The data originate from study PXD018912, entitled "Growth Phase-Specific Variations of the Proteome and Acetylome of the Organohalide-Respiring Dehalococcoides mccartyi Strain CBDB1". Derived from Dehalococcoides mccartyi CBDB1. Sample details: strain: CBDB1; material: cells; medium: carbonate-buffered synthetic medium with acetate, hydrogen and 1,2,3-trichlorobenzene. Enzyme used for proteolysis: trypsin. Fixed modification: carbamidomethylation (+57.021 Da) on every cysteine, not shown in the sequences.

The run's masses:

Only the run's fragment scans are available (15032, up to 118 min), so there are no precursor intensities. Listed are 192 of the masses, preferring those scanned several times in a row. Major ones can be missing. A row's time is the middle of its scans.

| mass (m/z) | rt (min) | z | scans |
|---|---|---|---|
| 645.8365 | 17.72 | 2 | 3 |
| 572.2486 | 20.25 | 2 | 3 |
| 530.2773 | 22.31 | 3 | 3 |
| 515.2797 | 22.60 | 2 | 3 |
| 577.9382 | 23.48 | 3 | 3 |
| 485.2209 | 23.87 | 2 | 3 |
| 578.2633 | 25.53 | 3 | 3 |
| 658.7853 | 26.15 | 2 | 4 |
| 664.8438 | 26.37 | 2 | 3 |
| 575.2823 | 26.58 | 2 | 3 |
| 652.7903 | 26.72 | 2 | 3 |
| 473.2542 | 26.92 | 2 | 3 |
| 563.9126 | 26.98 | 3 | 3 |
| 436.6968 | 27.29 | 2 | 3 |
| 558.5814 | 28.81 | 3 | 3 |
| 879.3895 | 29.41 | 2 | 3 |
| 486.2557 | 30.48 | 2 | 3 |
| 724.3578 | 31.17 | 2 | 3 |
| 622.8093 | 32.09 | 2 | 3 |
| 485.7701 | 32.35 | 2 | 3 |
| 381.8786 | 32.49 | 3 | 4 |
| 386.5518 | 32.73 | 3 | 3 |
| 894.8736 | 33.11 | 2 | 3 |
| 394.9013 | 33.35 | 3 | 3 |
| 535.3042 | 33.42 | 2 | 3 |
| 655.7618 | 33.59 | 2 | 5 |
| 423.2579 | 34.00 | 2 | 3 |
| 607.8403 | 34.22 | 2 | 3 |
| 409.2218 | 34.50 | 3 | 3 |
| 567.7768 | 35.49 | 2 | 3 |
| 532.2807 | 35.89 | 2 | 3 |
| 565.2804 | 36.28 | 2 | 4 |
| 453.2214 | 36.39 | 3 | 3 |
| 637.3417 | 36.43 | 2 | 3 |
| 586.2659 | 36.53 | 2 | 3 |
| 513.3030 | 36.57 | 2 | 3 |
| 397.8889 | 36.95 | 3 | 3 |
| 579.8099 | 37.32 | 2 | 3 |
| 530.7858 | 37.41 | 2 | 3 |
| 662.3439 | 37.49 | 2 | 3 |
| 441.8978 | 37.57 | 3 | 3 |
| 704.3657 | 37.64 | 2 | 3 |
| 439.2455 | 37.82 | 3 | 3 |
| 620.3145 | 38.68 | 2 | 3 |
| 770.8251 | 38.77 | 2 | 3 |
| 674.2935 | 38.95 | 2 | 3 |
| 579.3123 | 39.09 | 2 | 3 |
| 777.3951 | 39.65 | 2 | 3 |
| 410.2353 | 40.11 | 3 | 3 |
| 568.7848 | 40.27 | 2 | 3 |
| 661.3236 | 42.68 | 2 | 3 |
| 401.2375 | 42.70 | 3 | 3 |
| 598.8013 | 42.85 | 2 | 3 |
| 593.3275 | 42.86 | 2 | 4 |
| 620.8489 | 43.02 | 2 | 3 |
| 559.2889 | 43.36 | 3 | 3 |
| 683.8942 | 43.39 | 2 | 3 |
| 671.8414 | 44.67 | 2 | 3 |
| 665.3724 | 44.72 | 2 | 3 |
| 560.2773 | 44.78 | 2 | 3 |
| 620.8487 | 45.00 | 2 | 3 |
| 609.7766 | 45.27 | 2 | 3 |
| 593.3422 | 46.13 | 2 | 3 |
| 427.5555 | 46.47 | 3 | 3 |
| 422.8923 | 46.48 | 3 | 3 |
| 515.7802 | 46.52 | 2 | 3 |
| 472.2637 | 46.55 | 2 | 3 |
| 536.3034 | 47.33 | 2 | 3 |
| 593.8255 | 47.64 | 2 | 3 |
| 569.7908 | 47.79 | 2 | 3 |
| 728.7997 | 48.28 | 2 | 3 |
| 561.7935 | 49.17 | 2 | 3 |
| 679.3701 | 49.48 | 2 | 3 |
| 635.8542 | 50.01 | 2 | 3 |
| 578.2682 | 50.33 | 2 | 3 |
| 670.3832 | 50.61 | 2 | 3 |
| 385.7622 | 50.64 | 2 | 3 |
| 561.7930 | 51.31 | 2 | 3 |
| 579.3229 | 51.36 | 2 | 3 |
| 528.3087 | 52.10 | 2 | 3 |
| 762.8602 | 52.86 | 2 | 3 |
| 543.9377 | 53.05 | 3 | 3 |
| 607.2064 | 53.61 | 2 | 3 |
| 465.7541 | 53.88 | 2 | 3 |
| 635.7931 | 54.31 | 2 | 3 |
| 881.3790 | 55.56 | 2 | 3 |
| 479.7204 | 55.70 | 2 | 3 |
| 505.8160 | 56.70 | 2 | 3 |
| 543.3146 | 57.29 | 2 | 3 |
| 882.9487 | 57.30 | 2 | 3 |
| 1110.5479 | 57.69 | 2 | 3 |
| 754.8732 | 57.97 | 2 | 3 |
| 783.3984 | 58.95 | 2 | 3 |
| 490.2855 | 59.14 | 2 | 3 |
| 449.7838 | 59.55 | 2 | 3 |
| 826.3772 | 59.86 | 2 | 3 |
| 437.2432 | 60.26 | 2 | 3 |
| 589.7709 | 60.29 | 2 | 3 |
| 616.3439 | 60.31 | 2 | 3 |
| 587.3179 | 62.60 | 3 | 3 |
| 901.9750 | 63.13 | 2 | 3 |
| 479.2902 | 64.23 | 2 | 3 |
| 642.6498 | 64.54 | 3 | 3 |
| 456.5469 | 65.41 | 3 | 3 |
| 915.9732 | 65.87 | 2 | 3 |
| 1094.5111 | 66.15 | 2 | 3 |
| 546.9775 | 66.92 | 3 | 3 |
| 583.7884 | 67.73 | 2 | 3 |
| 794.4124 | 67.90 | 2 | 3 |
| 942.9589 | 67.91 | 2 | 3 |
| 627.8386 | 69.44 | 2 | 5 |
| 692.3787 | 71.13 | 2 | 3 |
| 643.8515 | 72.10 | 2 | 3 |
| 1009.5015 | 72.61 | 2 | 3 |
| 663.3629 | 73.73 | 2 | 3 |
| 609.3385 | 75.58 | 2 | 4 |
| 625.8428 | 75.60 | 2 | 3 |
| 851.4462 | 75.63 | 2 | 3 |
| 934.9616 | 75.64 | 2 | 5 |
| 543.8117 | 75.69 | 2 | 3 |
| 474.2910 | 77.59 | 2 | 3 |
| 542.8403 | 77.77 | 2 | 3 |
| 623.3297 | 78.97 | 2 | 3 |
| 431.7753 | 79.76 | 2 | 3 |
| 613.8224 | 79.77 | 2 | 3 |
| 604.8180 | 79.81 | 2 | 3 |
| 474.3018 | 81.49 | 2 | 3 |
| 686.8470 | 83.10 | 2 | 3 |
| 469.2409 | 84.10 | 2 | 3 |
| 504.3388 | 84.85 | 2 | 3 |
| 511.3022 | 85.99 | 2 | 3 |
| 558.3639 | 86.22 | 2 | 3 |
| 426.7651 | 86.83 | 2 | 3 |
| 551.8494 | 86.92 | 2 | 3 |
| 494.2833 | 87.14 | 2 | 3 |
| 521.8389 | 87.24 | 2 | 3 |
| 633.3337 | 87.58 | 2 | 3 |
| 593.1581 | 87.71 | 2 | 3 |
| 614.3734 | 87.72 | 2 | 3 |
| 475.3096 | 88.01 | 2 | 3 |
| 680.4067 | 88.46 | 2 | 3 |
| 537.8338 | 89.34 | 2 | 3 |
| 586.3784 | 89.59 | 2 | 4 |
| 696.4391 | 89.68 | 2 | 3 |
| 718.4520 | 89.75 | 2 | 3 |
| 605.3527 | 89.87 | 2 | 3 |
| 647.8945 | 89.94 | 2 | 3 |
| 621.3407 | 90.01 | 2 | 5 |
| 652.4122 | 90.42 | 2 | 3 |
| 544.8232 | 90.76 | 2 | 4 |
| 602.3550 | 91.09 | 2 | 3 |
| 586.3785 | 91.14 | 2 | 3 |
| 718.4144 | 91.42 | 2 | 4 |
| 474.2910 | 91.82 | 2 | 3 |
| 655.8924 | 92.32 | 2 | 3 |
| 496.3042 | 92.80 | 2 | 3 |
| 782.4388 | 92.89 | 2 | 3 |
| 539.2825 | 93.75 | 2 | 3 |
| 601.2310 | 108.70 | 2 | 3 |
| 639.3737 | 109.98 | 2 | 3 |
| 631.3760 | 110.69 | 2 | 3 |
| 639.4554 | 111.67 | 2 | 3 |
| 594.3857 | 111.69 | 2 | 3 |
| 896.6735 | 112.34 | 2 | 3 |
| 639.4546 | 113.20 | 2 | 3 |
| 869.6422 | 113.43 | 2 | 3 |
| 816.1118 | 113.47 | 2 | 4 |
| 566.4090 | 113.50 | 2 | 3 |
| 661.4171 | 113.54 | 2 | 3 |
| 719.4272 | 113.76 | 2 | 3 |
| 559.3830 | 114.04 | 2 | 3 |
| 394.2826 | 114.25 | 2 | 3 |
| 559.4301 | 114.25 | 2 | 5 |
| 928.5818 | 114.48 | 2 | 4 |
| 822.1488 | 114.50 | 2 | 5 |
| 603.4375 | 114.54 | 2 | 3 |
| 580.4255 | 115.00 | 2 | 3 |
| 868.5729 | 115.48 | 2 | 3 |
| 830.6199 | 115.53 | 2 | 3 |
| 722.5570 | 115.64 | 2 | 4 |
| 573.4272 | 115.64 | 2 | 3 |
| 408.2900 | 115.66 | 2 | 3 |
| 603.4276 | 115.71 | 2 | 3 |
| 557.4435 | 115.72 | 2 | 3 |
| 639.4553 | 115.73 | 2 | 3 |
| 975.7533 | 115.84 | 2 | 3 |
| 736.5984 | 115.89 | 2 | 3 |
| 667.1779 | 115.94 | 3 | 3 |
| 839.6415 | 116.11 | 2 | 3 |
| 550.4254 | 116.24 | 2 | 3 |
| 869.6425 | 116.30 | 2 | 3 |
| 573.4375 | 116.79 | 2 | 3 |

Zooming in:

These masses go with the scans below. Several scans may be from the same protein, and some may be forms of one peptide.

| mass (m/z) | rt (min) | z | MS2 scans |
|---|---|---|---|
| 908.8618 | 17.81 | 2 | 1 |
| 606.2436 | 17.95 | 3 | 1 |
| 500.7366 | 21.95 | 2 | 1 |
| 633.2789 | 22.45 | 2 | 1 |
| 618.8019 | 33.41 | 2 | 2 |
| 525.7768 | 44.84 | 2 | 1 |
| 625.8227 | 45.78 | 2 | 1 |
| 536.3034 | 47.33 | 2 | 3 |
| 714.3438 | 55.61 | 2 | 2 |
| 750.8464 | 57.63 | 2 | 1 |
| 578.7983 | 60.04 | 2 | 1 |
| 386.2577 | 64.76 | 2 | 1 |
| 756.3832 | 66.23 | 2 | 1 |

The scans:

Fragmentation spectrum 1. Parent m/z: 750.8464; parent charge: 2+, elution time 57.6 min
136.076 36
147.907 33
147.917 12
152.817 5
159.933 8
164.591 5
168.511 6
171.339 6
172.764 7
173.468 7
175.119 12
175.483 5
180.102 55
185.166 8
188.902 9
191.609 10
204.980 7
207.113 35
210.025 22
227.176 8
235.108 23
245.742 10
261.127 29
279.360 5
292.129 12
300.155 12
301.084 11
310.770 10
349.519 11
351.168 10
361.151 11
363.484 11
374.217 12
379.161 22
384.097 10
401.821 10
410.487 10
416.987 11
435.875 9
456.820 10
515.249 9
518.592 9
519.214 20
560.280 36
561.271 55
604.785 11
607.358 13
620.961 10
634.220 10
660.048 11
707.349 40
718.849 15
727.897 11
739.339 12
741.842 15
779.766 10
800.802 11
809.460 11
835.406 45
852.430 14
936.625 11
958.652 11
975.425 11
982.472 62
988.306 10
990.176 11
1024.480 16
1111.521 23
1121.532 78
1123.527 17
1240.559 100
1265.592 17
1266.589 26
Match: LM[Oxidation]EEFQFGEAQR
ID confidence: 99%
Protein: Valine--tRNA ligase (valS, Q3ZZG9)
Fragment matches: 1240.56 = y10; 982.47 = y8; 835.41 = y7; 707.35 = y6; 560.28 = y5; 261.13 = b2; 1111.52 = y9; 519.21 = b4; 718.85 = prec-CH4SO++; 741.84 = prec-H2O++; 175.12 = y1; 374.22 = y3

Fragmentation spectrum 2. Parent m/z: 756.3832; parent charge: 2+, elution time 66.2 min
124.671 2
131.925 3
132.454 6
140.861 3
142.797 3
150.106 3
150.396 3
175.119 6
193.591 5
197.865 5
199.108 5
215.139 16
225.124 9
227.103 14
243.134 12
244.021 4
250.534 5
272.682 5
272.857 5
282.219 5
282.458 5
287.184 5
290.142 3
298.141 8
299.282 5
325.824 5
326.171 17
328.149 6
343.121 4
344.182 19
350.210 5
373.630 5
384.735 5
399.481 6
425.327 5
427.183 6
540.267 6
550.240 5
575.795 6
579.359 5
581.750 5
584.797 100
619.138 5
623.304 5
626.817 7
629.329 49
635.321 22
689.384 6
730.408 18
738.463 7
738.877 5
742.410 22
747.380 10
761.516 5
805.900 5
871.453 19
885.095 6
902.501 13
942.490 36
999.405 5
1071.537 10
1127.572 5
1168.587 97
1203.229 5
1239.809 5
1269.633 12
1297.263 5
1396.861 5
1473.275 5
Match: ELTPEAELPLEDR
ID confidence: 99%
Protein: Valine--tRNA ligase (valS, Q3ZZG9)
Fragment matches: 584.80 = y10++; 1168.59 = y10; 629.33 = y5; 942.49 = y8; 742.41 = y6; 635.32 = y11++; 344.18 = b3; 871.45 = y7; 326.17 = b3-H2O; 215.14 = a2; 227.10 = int PE; 1269.63 = y11; 243.13 = b2; 747.38 = prec-H2O++; 1071.54 = y9; 225.12 = b2-H2O; 298.14 = int PEA; 540.27 = int PEAEL; 575.80 = y10-H2O++; 427.18 = int PEAE; 175.12 = y1; 328.15 = int TPE; 623.30 = b6-H2O; 199.11 = int TP

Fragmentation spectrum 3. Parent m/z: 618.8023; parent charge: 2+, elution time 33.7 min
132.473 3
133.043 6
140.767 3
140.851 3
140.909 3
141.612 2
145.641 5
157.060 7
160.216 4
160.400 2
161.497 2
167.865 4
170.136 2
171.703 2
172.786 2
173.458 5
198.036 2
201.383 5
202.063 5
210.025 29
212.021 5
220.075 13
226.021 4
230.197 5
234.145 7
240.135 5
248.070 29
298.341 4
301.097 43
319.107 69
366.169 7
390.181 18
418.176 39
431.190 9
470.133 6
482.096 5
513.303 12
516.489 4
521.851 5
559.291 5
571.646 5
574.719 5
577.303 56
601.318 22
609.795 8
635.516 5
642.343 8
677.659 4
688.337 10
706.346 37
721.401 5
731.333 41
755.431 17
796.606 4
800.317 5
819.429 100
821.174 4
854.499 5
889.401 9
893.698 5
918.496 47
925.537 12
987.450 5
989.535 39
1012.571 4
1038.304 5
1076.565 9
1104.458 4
Match: CSAVIEPM[Oxidation]VSK
ID confidence: 99%
Protein: Valine--tRNA ligase (valS, Q3ZZG9)
Fragment matches: 819.43 = y7; 319.11 = b3; 577.30 = y5; 918.50 = y8; 301.10 = b3-H2O; 989.54 = y9; 418.18 = b4; 706.35 = y6; 248.07 = b2; 390.18 = a4; 755.43 = y7-CH4SO; 220.08 = a2; 925.54 = y9-CH4SO; 513.30 = y5-CH4SO; 688.34 = y6-H2O; 1076.57 = y10; 642.34 = y6-CH4SO; 609.80 = prec-H2O++; 234.15 = y2; 133.04 = a1; 854.50 = y8-CH4SO; 559.29 = y5-H2O; 1012.57 = y10-CH4SO

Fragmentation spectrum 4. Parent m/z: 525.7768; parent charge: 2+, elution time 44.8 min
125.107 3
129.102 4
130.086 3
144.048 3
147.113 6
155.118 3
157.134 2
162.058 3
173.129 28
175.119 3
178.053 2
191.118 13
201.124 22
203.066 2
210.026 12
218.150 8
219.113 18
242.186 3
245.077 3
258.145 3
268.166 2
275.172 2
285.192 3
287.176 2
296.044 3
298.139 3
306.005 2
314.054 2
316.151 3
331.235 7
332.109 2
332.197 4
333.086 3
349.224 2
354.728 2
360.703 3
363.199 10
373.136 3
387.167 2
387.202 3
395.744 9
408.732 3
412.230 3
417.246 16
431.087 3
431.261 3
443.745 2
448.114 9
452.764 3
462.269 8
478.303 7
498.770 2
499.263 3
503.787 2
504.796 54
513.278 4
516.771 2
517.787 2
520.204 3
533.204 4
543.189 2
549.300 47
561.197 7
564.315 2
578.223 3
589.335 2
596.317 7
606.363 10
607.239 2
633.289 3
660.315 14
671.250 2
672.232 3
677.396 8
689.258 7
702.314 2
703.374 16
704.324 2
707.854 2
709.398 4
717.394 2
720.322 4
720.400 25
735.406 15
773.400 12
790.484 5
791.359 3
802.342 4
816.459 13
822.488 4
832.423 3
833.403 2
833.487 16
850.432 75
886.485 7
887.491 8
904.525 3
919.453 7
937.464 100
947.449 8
Match: LSDEQFLAK
ID confidence: 99%
Protein: Valine--tRNA ligase (valS, Q3ZZG9)
Fragment matches: 937.46 = y8; 850.43 = y7; 173.13 = a2; 201.12 = b2; 735.41 = y6; 606.36 = y5; 218.15 = y2; 478.30 = y4; 331.24 = y3; 919.45 = y8-H2O; 147.11 = y1; 332.20 = int FLA; 129.10 = y1-H2O; 720.32 = b6; 130.09 = y1-NH3; 373.14 = int DEQ; 298.14 = b3-H2O; 316.15 = b3; 520.20 = int DEQF; 832.42 = y7-H2O; 516.77 = prec-H2O++; 332.11 = int SDE; 833.40 = b7; 589.34 = y5-NH3; 717.39 = y6-H2O; 702.31 = b6-H2O
Looks chimeric with: CGDDLQLIM[Oxidation]THQK (3+, m/z 525.58): 275.17 = y2; 333.09 = b3; 412.23 = y3; 448.11 = b4; 513.28 = y4; 561.20 = b5; 660.32 = y5; 689.26 = b6; 773.40 = y6; 802.34 = b7; 886.49 = y7

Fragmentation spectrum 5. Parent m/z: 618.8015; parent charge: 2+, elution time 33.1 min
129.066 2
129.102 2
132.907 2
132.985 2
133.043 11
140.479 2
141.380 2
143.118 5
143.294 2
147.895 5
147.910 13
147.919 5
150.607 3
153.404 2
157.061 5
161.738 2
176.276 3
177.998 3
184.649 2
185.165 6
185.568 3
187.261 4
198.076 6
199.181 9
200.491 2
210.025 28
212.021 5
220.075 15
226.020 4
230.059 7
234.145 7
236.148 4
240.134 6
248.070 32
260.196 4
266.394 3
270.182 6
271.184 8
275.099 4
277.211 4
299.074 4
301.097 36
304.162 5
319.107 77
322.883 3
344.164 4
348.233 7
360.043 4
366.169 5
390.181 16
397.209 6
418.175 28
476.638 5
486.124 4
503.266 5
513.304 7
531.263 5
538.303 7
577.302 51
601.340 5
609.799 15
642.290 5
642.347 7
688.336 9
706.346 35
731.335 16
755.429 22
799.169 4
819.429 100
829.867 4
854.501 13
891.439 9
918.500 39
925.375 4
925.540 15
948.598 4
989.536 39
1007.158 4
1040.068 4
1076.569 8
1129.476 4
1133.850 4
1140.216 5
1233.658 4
Same precursor as scan 3. Shared peaks include scan 3's b4, y2, y5, y6, y7, y8, y9 and y10.
Match: CSAVIEPM[Oxidation]VSK
ID confidence: 99%
Protein: Valine--tRNA ligase (valS, Q3ZZG9)
Fragment matches: 819.43 = y7; 319.11 = b3; 577.30 = y5; 989.54 = y9; 918.50 = y8; 301.10 = b3-H2O; 706.35 = y6; 248.07 = b2; 418.18 = b4; 755.43 = y7-CH4SO; 390.18 = a4; 925.54 = y9-CH4SO; 220.08 = a2; 609.80 = prec-H2O++; 854.50 = y8-CH4SO; 133.04 = a1; 688.34 = y6-H2O; 1076.57 = y10; 513.30 = y5-CH4SO; 642.35 = y6-CH4SO; 234.15 = y2; 230.06 = b2-H2O; 503.27 = a5; 531.26 = b5; 642.29 = b6-H2O; 344.16 = int PM[Oxidation]V; 129.10 = y1-H2O

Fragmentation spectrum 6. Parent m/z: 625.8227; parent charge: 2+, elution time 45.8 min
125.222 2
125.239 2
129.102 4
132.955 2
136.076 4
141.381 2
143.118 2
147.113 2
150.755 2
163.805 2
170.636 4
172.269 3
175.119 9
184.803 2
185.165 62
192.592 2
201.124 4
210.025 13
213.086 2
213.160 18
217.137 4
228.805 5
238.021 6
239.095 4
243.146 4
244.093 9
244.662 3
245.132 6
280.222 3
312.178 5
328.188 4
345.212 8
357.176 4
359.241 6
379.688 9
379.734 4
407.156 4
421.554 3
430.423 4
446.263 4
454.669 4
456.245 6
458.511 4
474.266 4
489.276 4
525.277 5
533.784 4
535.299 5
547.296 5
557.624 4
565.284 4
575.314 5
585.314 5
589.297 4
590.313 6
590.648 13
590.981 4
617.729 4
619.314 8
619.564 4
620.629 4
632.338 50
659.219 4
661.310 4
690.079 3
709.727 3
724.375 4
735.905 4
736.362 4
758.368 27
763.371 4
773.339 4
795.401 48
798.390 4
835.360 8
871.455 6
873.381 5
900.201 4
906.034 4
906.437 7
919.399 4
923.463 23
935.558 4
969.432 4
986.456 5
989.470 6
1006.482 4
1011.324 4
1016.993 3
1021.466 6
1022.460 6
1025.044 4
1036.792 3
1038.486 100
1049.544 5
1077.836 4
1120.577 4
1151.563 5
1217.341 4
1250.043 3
Match: VIDQYGTDALR
ID confidence: 99%
Protein: Valine--tRNA ligase (valS, Q3ZZG9)
Fragment matches: 1038.49 = y9; 185.17 = a2; 632.34 = y6; 795.40 = y7; 923.46 = y8; 213.16 = b2; 244.09 = int DQ; 175.12 = y1; 619.31 = b5; 906.44 = y8-NH3; 1021.47 = y9-NH3; 456.25 = b4; 359.24 = y3; 1151.56 = y10; 575.31 = y5; 328.19 = b3; 357.18 = int IDQ; 474.27 = y4; 407.16 = int DQY; 136.08 = imm(Y)

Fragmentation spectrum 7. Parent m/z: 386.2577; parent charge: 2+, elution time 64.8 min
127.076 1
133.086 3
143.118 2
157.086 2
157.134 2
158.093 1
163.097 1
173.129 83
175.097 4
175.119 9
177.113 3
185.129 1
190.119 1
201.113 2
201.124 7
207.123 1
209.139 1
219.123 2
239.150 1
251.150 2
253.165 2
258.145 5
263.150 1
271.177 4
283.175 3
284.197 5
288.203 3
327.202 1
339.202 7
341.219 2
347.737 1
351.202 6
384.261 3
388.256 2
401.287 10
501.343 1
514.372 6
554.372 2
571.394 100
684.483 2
Match: SLGLLLR
ID confidence: 99%
Protein: Valine--tRNA ligase (valS, Q3ZZG9)
Fragment matches: 571.39 = y5; 173.13 = a2; 401.29 = y3; 175.12 = y1; 201.12 = b2; 514.37 = y4; 284.20 = int LGL; 258.15 = b3; 271.18 = y2-NH3; 288.20 = y2; 384.26 = y3-NH3; 684.48 = y6; 554.37 = y5-NH3; 158.09 = y1-NH3

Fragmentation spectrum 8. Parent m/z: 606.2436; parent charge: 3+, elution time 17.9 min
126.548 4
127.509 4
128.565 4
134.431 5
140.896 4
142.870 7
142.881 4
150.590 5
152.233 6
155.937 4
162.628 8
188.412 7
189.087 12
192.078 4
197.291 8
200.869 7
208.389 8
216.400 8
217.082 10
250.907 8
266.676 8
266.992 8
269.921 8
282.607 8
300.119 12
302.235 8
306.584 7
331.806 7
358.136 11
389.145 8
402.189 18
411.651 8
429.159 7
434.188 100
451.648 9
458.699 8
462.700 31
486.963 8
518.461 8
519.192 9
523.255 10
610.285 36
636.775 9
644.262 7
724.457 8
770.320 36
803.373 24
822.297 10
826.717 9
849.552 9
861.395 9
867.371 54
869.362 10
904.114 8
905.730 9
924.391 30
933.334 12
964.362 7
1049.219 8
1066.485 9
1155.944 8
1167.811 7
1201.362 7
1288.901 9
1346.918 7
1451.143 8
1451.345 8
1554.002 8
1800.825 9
Match: DTTM[Oxidation]NENAGPCSGM[Oxidation]TAK
ID confidence: 90%
Protein: Valine--tRNA ligase (valS, Q3ZZG9)
Fragment matches: 434.19 = y8++; 867.37 = y8; 610.29 = y6; 770.32 = y7; 462.70 = y9++; 924.39 = y9; 803.37 = y8-CH4SO; 402.19 = y8-CH4SO++; 933.33 = b9-NH3; 189.09 = a2; 300.12 = b3-H2O; 358.14 = int NEN; 822.30 = b7; 523.26 = y5; 217.08 = b2

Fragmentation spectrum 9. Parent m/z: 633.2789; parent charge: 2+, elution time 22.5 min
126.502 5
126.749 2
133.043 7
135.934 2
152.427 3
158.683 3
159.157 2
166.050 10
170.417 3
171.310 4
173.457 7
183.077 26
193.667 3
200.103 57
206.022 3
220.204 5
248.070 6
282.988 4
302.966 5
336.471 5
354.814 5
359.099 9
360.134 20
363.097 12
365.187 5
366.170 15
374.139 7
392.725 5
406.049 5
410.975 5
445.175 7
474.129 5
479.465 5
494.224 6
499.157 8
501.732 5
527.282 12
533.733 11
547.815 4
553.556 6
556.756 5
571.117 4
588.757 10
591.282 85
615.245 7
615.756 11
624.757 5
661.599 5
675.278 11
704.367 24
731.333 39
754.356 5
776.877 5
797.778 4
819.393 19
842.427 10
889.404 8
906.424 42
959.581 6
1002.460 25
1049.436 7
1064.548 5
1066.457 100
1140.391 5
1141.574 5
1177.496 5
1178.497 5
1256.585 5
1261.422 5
Match: AQCSDLPEM[Oxidation]AK
ID confidence: 99%
Protein: Valine--tRNA ligase (valS, Q3ZZG9)
Fragment matches: 1066.46 = y9; 591.28 = y5; 200.10 = b2; 906.42 = y8; 183.08 = b2-NH3; 1002.46 = y9-CH4SO; 704.37 = y6; 360.13 = b3; 819.39 = y7; 527.28 = y5-CH4SO; 363.10 = int CSD; 675.28 = b6; 533.73 = y9++; 588.76 = y10-H2O++; 842.43 = y8-CH4SO; 889.40 = y8-NH3; 1049.44 = y9-NH3; 374.14 = int PEM[Oxidation]; 445.18 = int PEM[Oxidation]A; 133.04 = imm(C(cam)); 494.22 = y4; 248.07 = int CS; 501.73 = y9-CH4SO++; 1178.50 = y10-NH3 iso1; 365.19 = y3; 1177.50 = y10-NH3

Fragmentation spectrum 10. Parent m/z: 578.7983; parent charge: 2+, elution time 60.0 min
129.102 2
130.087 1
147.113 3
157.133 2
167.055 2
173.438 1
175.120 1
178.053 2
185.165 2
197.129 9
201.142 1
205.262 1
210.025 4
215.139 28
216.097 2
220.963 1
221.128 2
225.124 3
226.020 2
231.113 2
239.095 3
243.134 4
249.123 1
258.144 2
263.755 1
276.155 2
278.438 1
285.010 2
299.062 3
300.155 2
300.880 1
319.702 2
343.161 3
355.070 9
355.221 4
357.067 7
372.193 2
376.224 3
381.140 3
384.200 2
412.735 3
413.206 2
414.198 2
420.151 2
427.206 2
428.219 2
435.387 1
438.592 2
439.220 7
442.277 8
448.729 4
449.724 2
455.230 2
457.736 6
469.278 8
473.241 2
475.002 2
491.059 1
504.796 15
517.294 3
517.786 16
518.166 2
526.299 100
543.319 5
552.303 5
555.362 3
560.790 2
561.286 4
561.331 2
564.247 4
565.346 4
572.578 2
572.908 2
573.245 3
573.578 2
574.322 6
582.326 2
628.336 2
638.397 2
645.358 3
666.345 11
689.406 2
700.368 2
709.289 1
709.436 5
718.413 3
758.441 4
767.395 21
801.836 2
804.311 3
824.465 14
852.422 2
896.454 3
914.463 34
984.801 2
Match: EIFTNLYEK
ID confidence: 99%
Protein: Valine--tRNA ligase (valS, Q3ZZG9)
Fragment matches: 914.46 = y7; 215.14 = a2; 767.40 = y6; 666.35 = y5; 439.22 = y3; 457.74 = y7++; 552.30 = y4; 448.73 = y7-H2O++; 243.13 = b2; 225.12 = b2-H2O; 896.45 = y7-H2O; 147.11 = y1; 276.16 = y2; 129.10 = y1-H2O; 700.37 = b6-H2O; 258.14 = y2-H2O; 473.24 = b4-H2O; 384.20 = y6++; 372.19 = b3-H2O; 130.09 = y1-NH3

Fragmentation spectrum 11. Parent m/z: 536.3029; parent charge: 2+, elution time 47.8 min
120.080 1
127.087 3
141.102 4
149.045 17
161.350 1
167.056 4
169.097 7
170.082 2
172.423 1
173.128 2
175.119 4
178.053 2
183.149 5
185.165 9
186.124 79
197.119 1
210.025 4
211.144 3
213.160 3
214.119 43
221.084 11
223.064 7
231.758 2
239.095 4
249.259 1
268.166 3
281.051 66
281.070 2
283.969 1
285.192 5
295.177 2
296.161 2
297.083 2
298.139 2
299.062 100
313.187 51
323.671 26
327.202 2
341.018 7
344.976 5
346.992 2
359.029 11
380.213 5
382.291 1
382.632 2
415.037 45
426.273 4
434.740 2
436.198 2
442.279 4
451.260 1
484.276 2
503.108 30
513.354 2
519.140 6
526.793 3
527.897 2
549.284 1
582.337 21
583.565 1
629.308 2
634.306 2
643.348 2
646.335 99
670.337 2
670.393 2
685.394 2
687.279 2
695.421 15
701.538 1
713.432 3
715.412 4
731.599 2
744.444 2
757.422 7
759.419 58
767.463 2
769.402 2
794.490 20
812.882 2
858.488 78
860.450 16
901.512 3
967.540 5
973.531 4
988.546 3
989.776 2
Match: NVVLPIM[Oxidation]NR
ID confidence: 99%
Protein: Valine--tRNA ligase (valS, Q3ZZG9)
Fragment matches: 646.34 = y5; 186.12 = a2; 858.49 = y7; 759.42 = y6; 313.19 = b3; 214.12 = b2; 323.67 = y5++; 582.34 = y5-CH4SO; 794.49 = y7-CH4SO; 695.42 = y6-CH4SO; 185.17 = int VL-CO; 285.19 = a3; 183.15 = int LP-CO; 380.21 = y6++; 426.27 = b4; 175.12 = y1; 213.16 = int VL; 211.14 = int LP; 296.16 = b3-NH3; 295.18 = b3-H2O; 629.31 = y5-NH3; 436.20 = y3; 549.28 = y4

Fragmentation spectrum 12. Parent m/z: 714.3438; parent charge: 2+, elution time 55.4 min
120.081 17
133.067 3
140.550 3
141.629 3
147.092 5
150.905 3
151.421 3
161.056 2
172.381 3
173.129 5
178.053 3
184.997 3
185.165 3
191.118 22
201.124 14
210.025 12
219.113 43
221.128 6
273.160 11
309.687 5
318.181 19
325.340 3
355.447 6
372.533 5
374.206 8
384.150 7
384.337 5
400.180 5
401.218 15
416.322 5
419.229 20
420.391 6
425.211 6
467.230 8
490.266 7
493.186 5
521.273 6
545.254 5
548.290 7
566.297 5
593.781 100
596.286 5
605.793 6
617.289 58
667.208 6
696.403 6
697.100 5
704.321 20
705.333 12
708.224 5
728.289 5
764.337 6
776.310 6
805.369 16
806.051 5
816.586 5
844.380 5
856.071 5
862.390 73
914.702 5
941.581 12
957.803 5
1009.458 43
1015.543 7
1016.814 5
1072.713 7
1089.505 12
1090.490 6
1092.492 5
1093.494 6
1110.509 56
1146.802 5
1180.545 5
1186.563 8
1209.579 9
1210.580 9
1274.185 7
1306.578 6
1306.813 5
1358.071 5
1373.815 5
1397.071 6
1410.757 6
Match: FAVTFGTSPGNDSK
ID confidence: 99%
Protein: Valine--tRNA ligase (valS, Q3ZZG9)
Fragment matches: 862.39 = y9; 617.29 = y6; 1110.51 = y11; 1009.46 = y10; 219.11 = b2; 191.12 = a2; 704.32 = y7; 419.23 = b4; 318.18 = b3; 120.08 = imm(F); 805.37 = y8; 401.22 = b4-H2O; 201.12 = int VT; 705.33 = prec-H2O++; 1210.58 = y12 iso1; 1209.58 = y12; 384.15 = int PGND; 548.29 = b5-H2O; 1093.49 = y11-H2O iso1; 173.13 = int VT-CO; 844.38 = y9-H2O; 1092.49 = y11-H2O; 566.30 = b5; 596.29 = y12-H2O++

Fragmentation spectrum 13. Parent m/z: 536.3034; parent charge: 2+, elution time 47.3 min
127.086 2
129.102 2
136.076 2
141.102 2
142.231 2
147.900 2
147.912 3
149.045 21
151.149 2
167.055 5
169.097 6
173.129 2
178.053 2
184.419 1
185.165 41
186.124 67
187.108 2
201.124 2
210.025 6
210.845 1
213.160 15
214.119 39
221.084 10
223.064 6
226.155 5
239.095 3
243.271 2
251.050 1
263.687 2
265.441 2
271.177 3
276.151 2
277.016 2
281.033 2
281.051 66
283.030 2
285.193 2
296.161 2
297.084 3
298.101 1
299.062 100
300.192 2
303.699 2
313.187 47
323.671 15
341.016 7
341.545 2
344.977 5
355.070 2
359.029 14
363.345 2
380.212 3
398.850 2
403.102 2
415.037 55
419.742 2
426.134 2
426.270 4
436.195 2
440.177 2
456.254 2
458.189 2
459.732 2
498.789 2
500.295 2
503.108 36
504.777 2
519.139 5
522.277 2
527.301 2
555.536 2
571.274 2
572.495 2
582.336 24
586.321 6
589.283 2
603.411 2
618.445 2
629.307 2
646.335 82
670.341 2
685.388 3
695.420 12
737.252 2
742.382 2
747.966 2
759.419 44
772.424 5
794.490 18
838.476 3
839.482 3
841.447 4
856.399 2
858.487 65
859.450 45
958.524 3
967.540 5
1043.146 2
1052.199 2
Same precursor as scan 11. The peaks in common include scan 11's b3, b4, y3, y5, y5++, y6, y6++ and y7.
Match: NVVLPIM[Oxidation]NR
ID confidence: 90%
Protein: Valine--tRNA ligase (valS, Q3ZZG9)
Fragment matches: 646.34 = y5; 186.12 = a2; 858.49 = y7; 313.19 = b3; 759.42 = y6; 214.12 = b2; 582.34 = y5-CH4SO; 794.49 = y7-CH4SO; 323.67 = y5++; 695.42 = y6-CH4SO; 426.27 = b4; 380.21 = y6++; 629.31 = y5-NH3; 527.30 = prec-H2O++; 296.16 = b3-NH3; 436.20 = y3; 285.19 = a3

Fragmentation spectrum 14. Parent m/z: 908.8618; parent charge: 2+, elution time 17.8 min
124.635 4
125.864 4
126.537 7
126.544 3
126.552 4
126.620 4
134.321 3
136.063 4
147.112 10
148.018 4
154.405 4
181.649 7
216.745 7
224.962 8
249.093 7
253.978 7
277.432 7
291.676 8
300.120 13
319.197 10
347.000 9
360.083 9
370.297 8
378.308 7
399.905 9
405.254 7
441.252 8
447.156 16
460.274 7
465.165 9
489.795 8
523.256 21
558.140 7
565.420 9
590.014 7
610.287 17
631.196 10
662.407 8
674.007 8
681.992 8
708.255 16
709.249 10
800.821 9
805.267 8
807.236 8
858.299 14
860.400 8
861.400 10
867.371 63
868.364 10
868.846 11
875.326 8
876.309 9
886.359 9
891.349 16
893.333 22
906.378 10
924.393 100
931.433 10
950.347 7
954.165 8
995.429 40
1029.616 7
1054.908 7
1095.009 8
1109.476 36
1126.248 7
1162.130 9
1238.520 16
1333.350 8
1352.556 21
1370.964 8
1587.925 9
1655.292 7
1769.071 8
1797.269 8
Same neutral mass as scan 8, in a different charge state and at about the same time. The peaks in common include that scan's y5, y6, y8 and y9.
Match: DTTM[Oxidation]NENAGPCSGM[Oxidation]TAK
ID confidence: 99%
Protein: Valine--tRNA ligase (valS, Q3ZZG9)
Fragment matches: 924.39 = y9; 867.37 = y8; 995.43 = y10; 1109.48 = y11; 893.33 = b8; 523.26 = y5; 1352.56 = y13; 610.29 = y6; 1238.52 = y12; 708.26 = b6; 447.16 = b4-H2O; 300.12 = b3-H2O; 931.43 = y10-CH4SO; 319.20 = y3; 906.38 = y9-H2O; 147.11 = y1; 465.17 = b4; 800.82 = y15++; 886.36 = b9-CH4SO; 876.31 = b8-NH3; 875.33 = b8-H2O; 860.40 = y9-CH4SO; 805.27 = b7-NH3; 950.35 = b9

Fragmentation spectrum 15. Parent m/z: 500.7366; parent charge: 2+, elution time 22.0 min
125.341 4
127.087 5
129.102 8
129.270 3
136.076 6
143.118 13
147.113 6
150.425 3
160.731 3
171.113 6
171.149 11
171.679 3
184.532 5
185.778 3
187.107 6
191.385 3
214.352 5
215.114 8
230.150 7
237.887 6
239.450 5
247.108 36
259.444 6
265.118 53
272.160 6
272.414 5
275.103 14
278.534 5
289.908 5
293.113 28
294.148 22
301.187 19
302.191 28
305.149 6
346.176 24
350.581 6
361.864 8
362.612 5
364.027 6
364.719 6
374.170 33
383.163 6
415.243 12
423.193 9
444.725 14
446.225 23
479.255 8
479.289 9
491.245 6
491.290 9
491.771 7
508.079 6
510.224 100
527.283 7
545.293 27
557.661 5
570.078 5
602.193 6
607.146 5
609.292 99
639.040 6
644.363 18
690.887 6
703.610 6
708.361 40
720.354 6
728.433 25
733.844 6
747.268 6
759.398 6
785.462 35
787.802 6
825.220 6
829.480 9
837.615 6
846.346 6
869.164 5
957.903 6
Match: EYVVSEM[Oxidation]K
ID confidence: 99%
Protein: Valine--tRNA ligase (valS, Q3ZZG9)
Fragment matches: 510.22 = y4; 609.29 = y5; 265.12 = a2; 708.36 = y6; 374.17 = b3-H2O; 293.11 = b2; 545.29 = y5-CH4SO; 446.23 = y4-CH4SO; 294.15 = y2; 644.36 = y6-CH4SO; 275.10 = b2-H2O; 423.19 = y3; 129.10 = y1-H2O; 230.15 = y2-CH4SO; 147.11 = y1; 136.08 = imm(Y); 187.11 = int VS; 305.15 = y5++

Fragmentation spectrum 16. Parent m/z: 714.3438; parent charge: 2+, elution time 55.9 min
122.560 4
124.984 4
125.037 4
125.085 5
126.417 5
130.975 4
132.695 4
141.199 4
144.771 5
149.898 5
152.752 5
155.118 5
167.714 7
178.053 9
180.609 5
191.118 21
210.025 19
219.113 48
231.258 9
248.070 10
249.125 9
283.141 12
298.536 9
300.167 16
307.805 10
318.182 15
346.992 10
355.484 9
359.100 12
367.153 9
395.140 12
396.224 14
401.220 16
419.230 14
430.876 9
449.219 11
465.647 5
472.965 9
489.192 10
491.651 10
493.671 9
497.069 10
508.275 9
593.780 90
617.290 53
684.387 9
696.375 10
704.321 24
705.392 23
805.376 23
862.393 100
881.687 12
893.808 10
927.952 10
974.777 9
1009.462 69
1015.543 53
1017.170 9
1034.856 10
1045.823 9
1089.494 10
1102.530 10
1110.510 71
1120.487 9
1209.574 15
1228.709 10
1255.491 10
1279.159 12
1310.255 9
Same precursor as scan 12. Shared peaks include that scan's b4, y6, y7, y8, y9, y10, y11 and y12.
Match: FAVTFGTSPGNDSK
ID confidence: 99%
Protein: Valine--tRNA ligase (valS, Q3ZZG9)
Fragment matches: 862.39 = y9; 1110.51 = y11; 1009.46 = y10; 617.29 = y6; 219.11 = b2; 704.32 = y7; 805.38 = y8; 191.12 = a2; 401.22 = b4-H2O; 318.18 = b3; 1209.57 = y12; 419.23 = b4; 249.13 = int TF

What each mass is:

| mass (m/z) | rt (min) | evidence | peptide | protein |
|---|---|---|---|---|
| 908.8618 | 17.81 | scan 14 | DTTM[Oxidation]NENAGPCSGM[Oxidation]TAK | valS |
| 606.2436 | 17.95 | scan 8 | DTTM[Oxidation]NENAGPCSGM[Oxidation]TAK | valS |
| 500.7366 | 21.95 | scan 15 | EYVVSEM[Oxidation]K | valS |
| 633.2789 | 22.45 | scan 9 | AQCSDLPEM[Oxidation]AK | valS |
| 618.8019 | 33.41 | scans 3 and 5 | CSAVIEPM[Oxidation]VSK | valS |
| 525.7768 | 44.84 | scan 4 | LSDEQFLAK | valS |
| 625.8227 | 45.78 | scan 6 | VIDQYGTDALR | valS |
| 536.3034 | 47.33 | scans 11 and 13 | NVVLPIM[Oxidation]NR | valS |
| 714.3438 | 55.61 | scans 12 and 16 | FAVTFGTSPGNDSK | valS |
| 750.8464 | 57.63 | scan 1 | LM[Oxidation]EEFQFGEAQR | valS |
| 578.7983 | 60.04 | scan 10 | EIFTNLYEK | valS |
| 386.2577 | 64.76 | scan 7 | SLGLLLR | valS |
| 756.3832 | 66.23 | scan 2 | ELTPEAELPLEDR | valS |

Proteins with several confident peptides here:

- Scans 1, 2, 3, 4, 5, 6, 7, 8, 9, 10, 11, 12, 13, 14, 15 and 16: 12 peptides of Valine--tRNA ligase (valS, Q3ZZG9). These scans cover residues 2-12, 163-171, 251-259, 306-322, 326-340, 354-364, 543-567, 599-611, 627-638 and 846-854 of its 880 residues.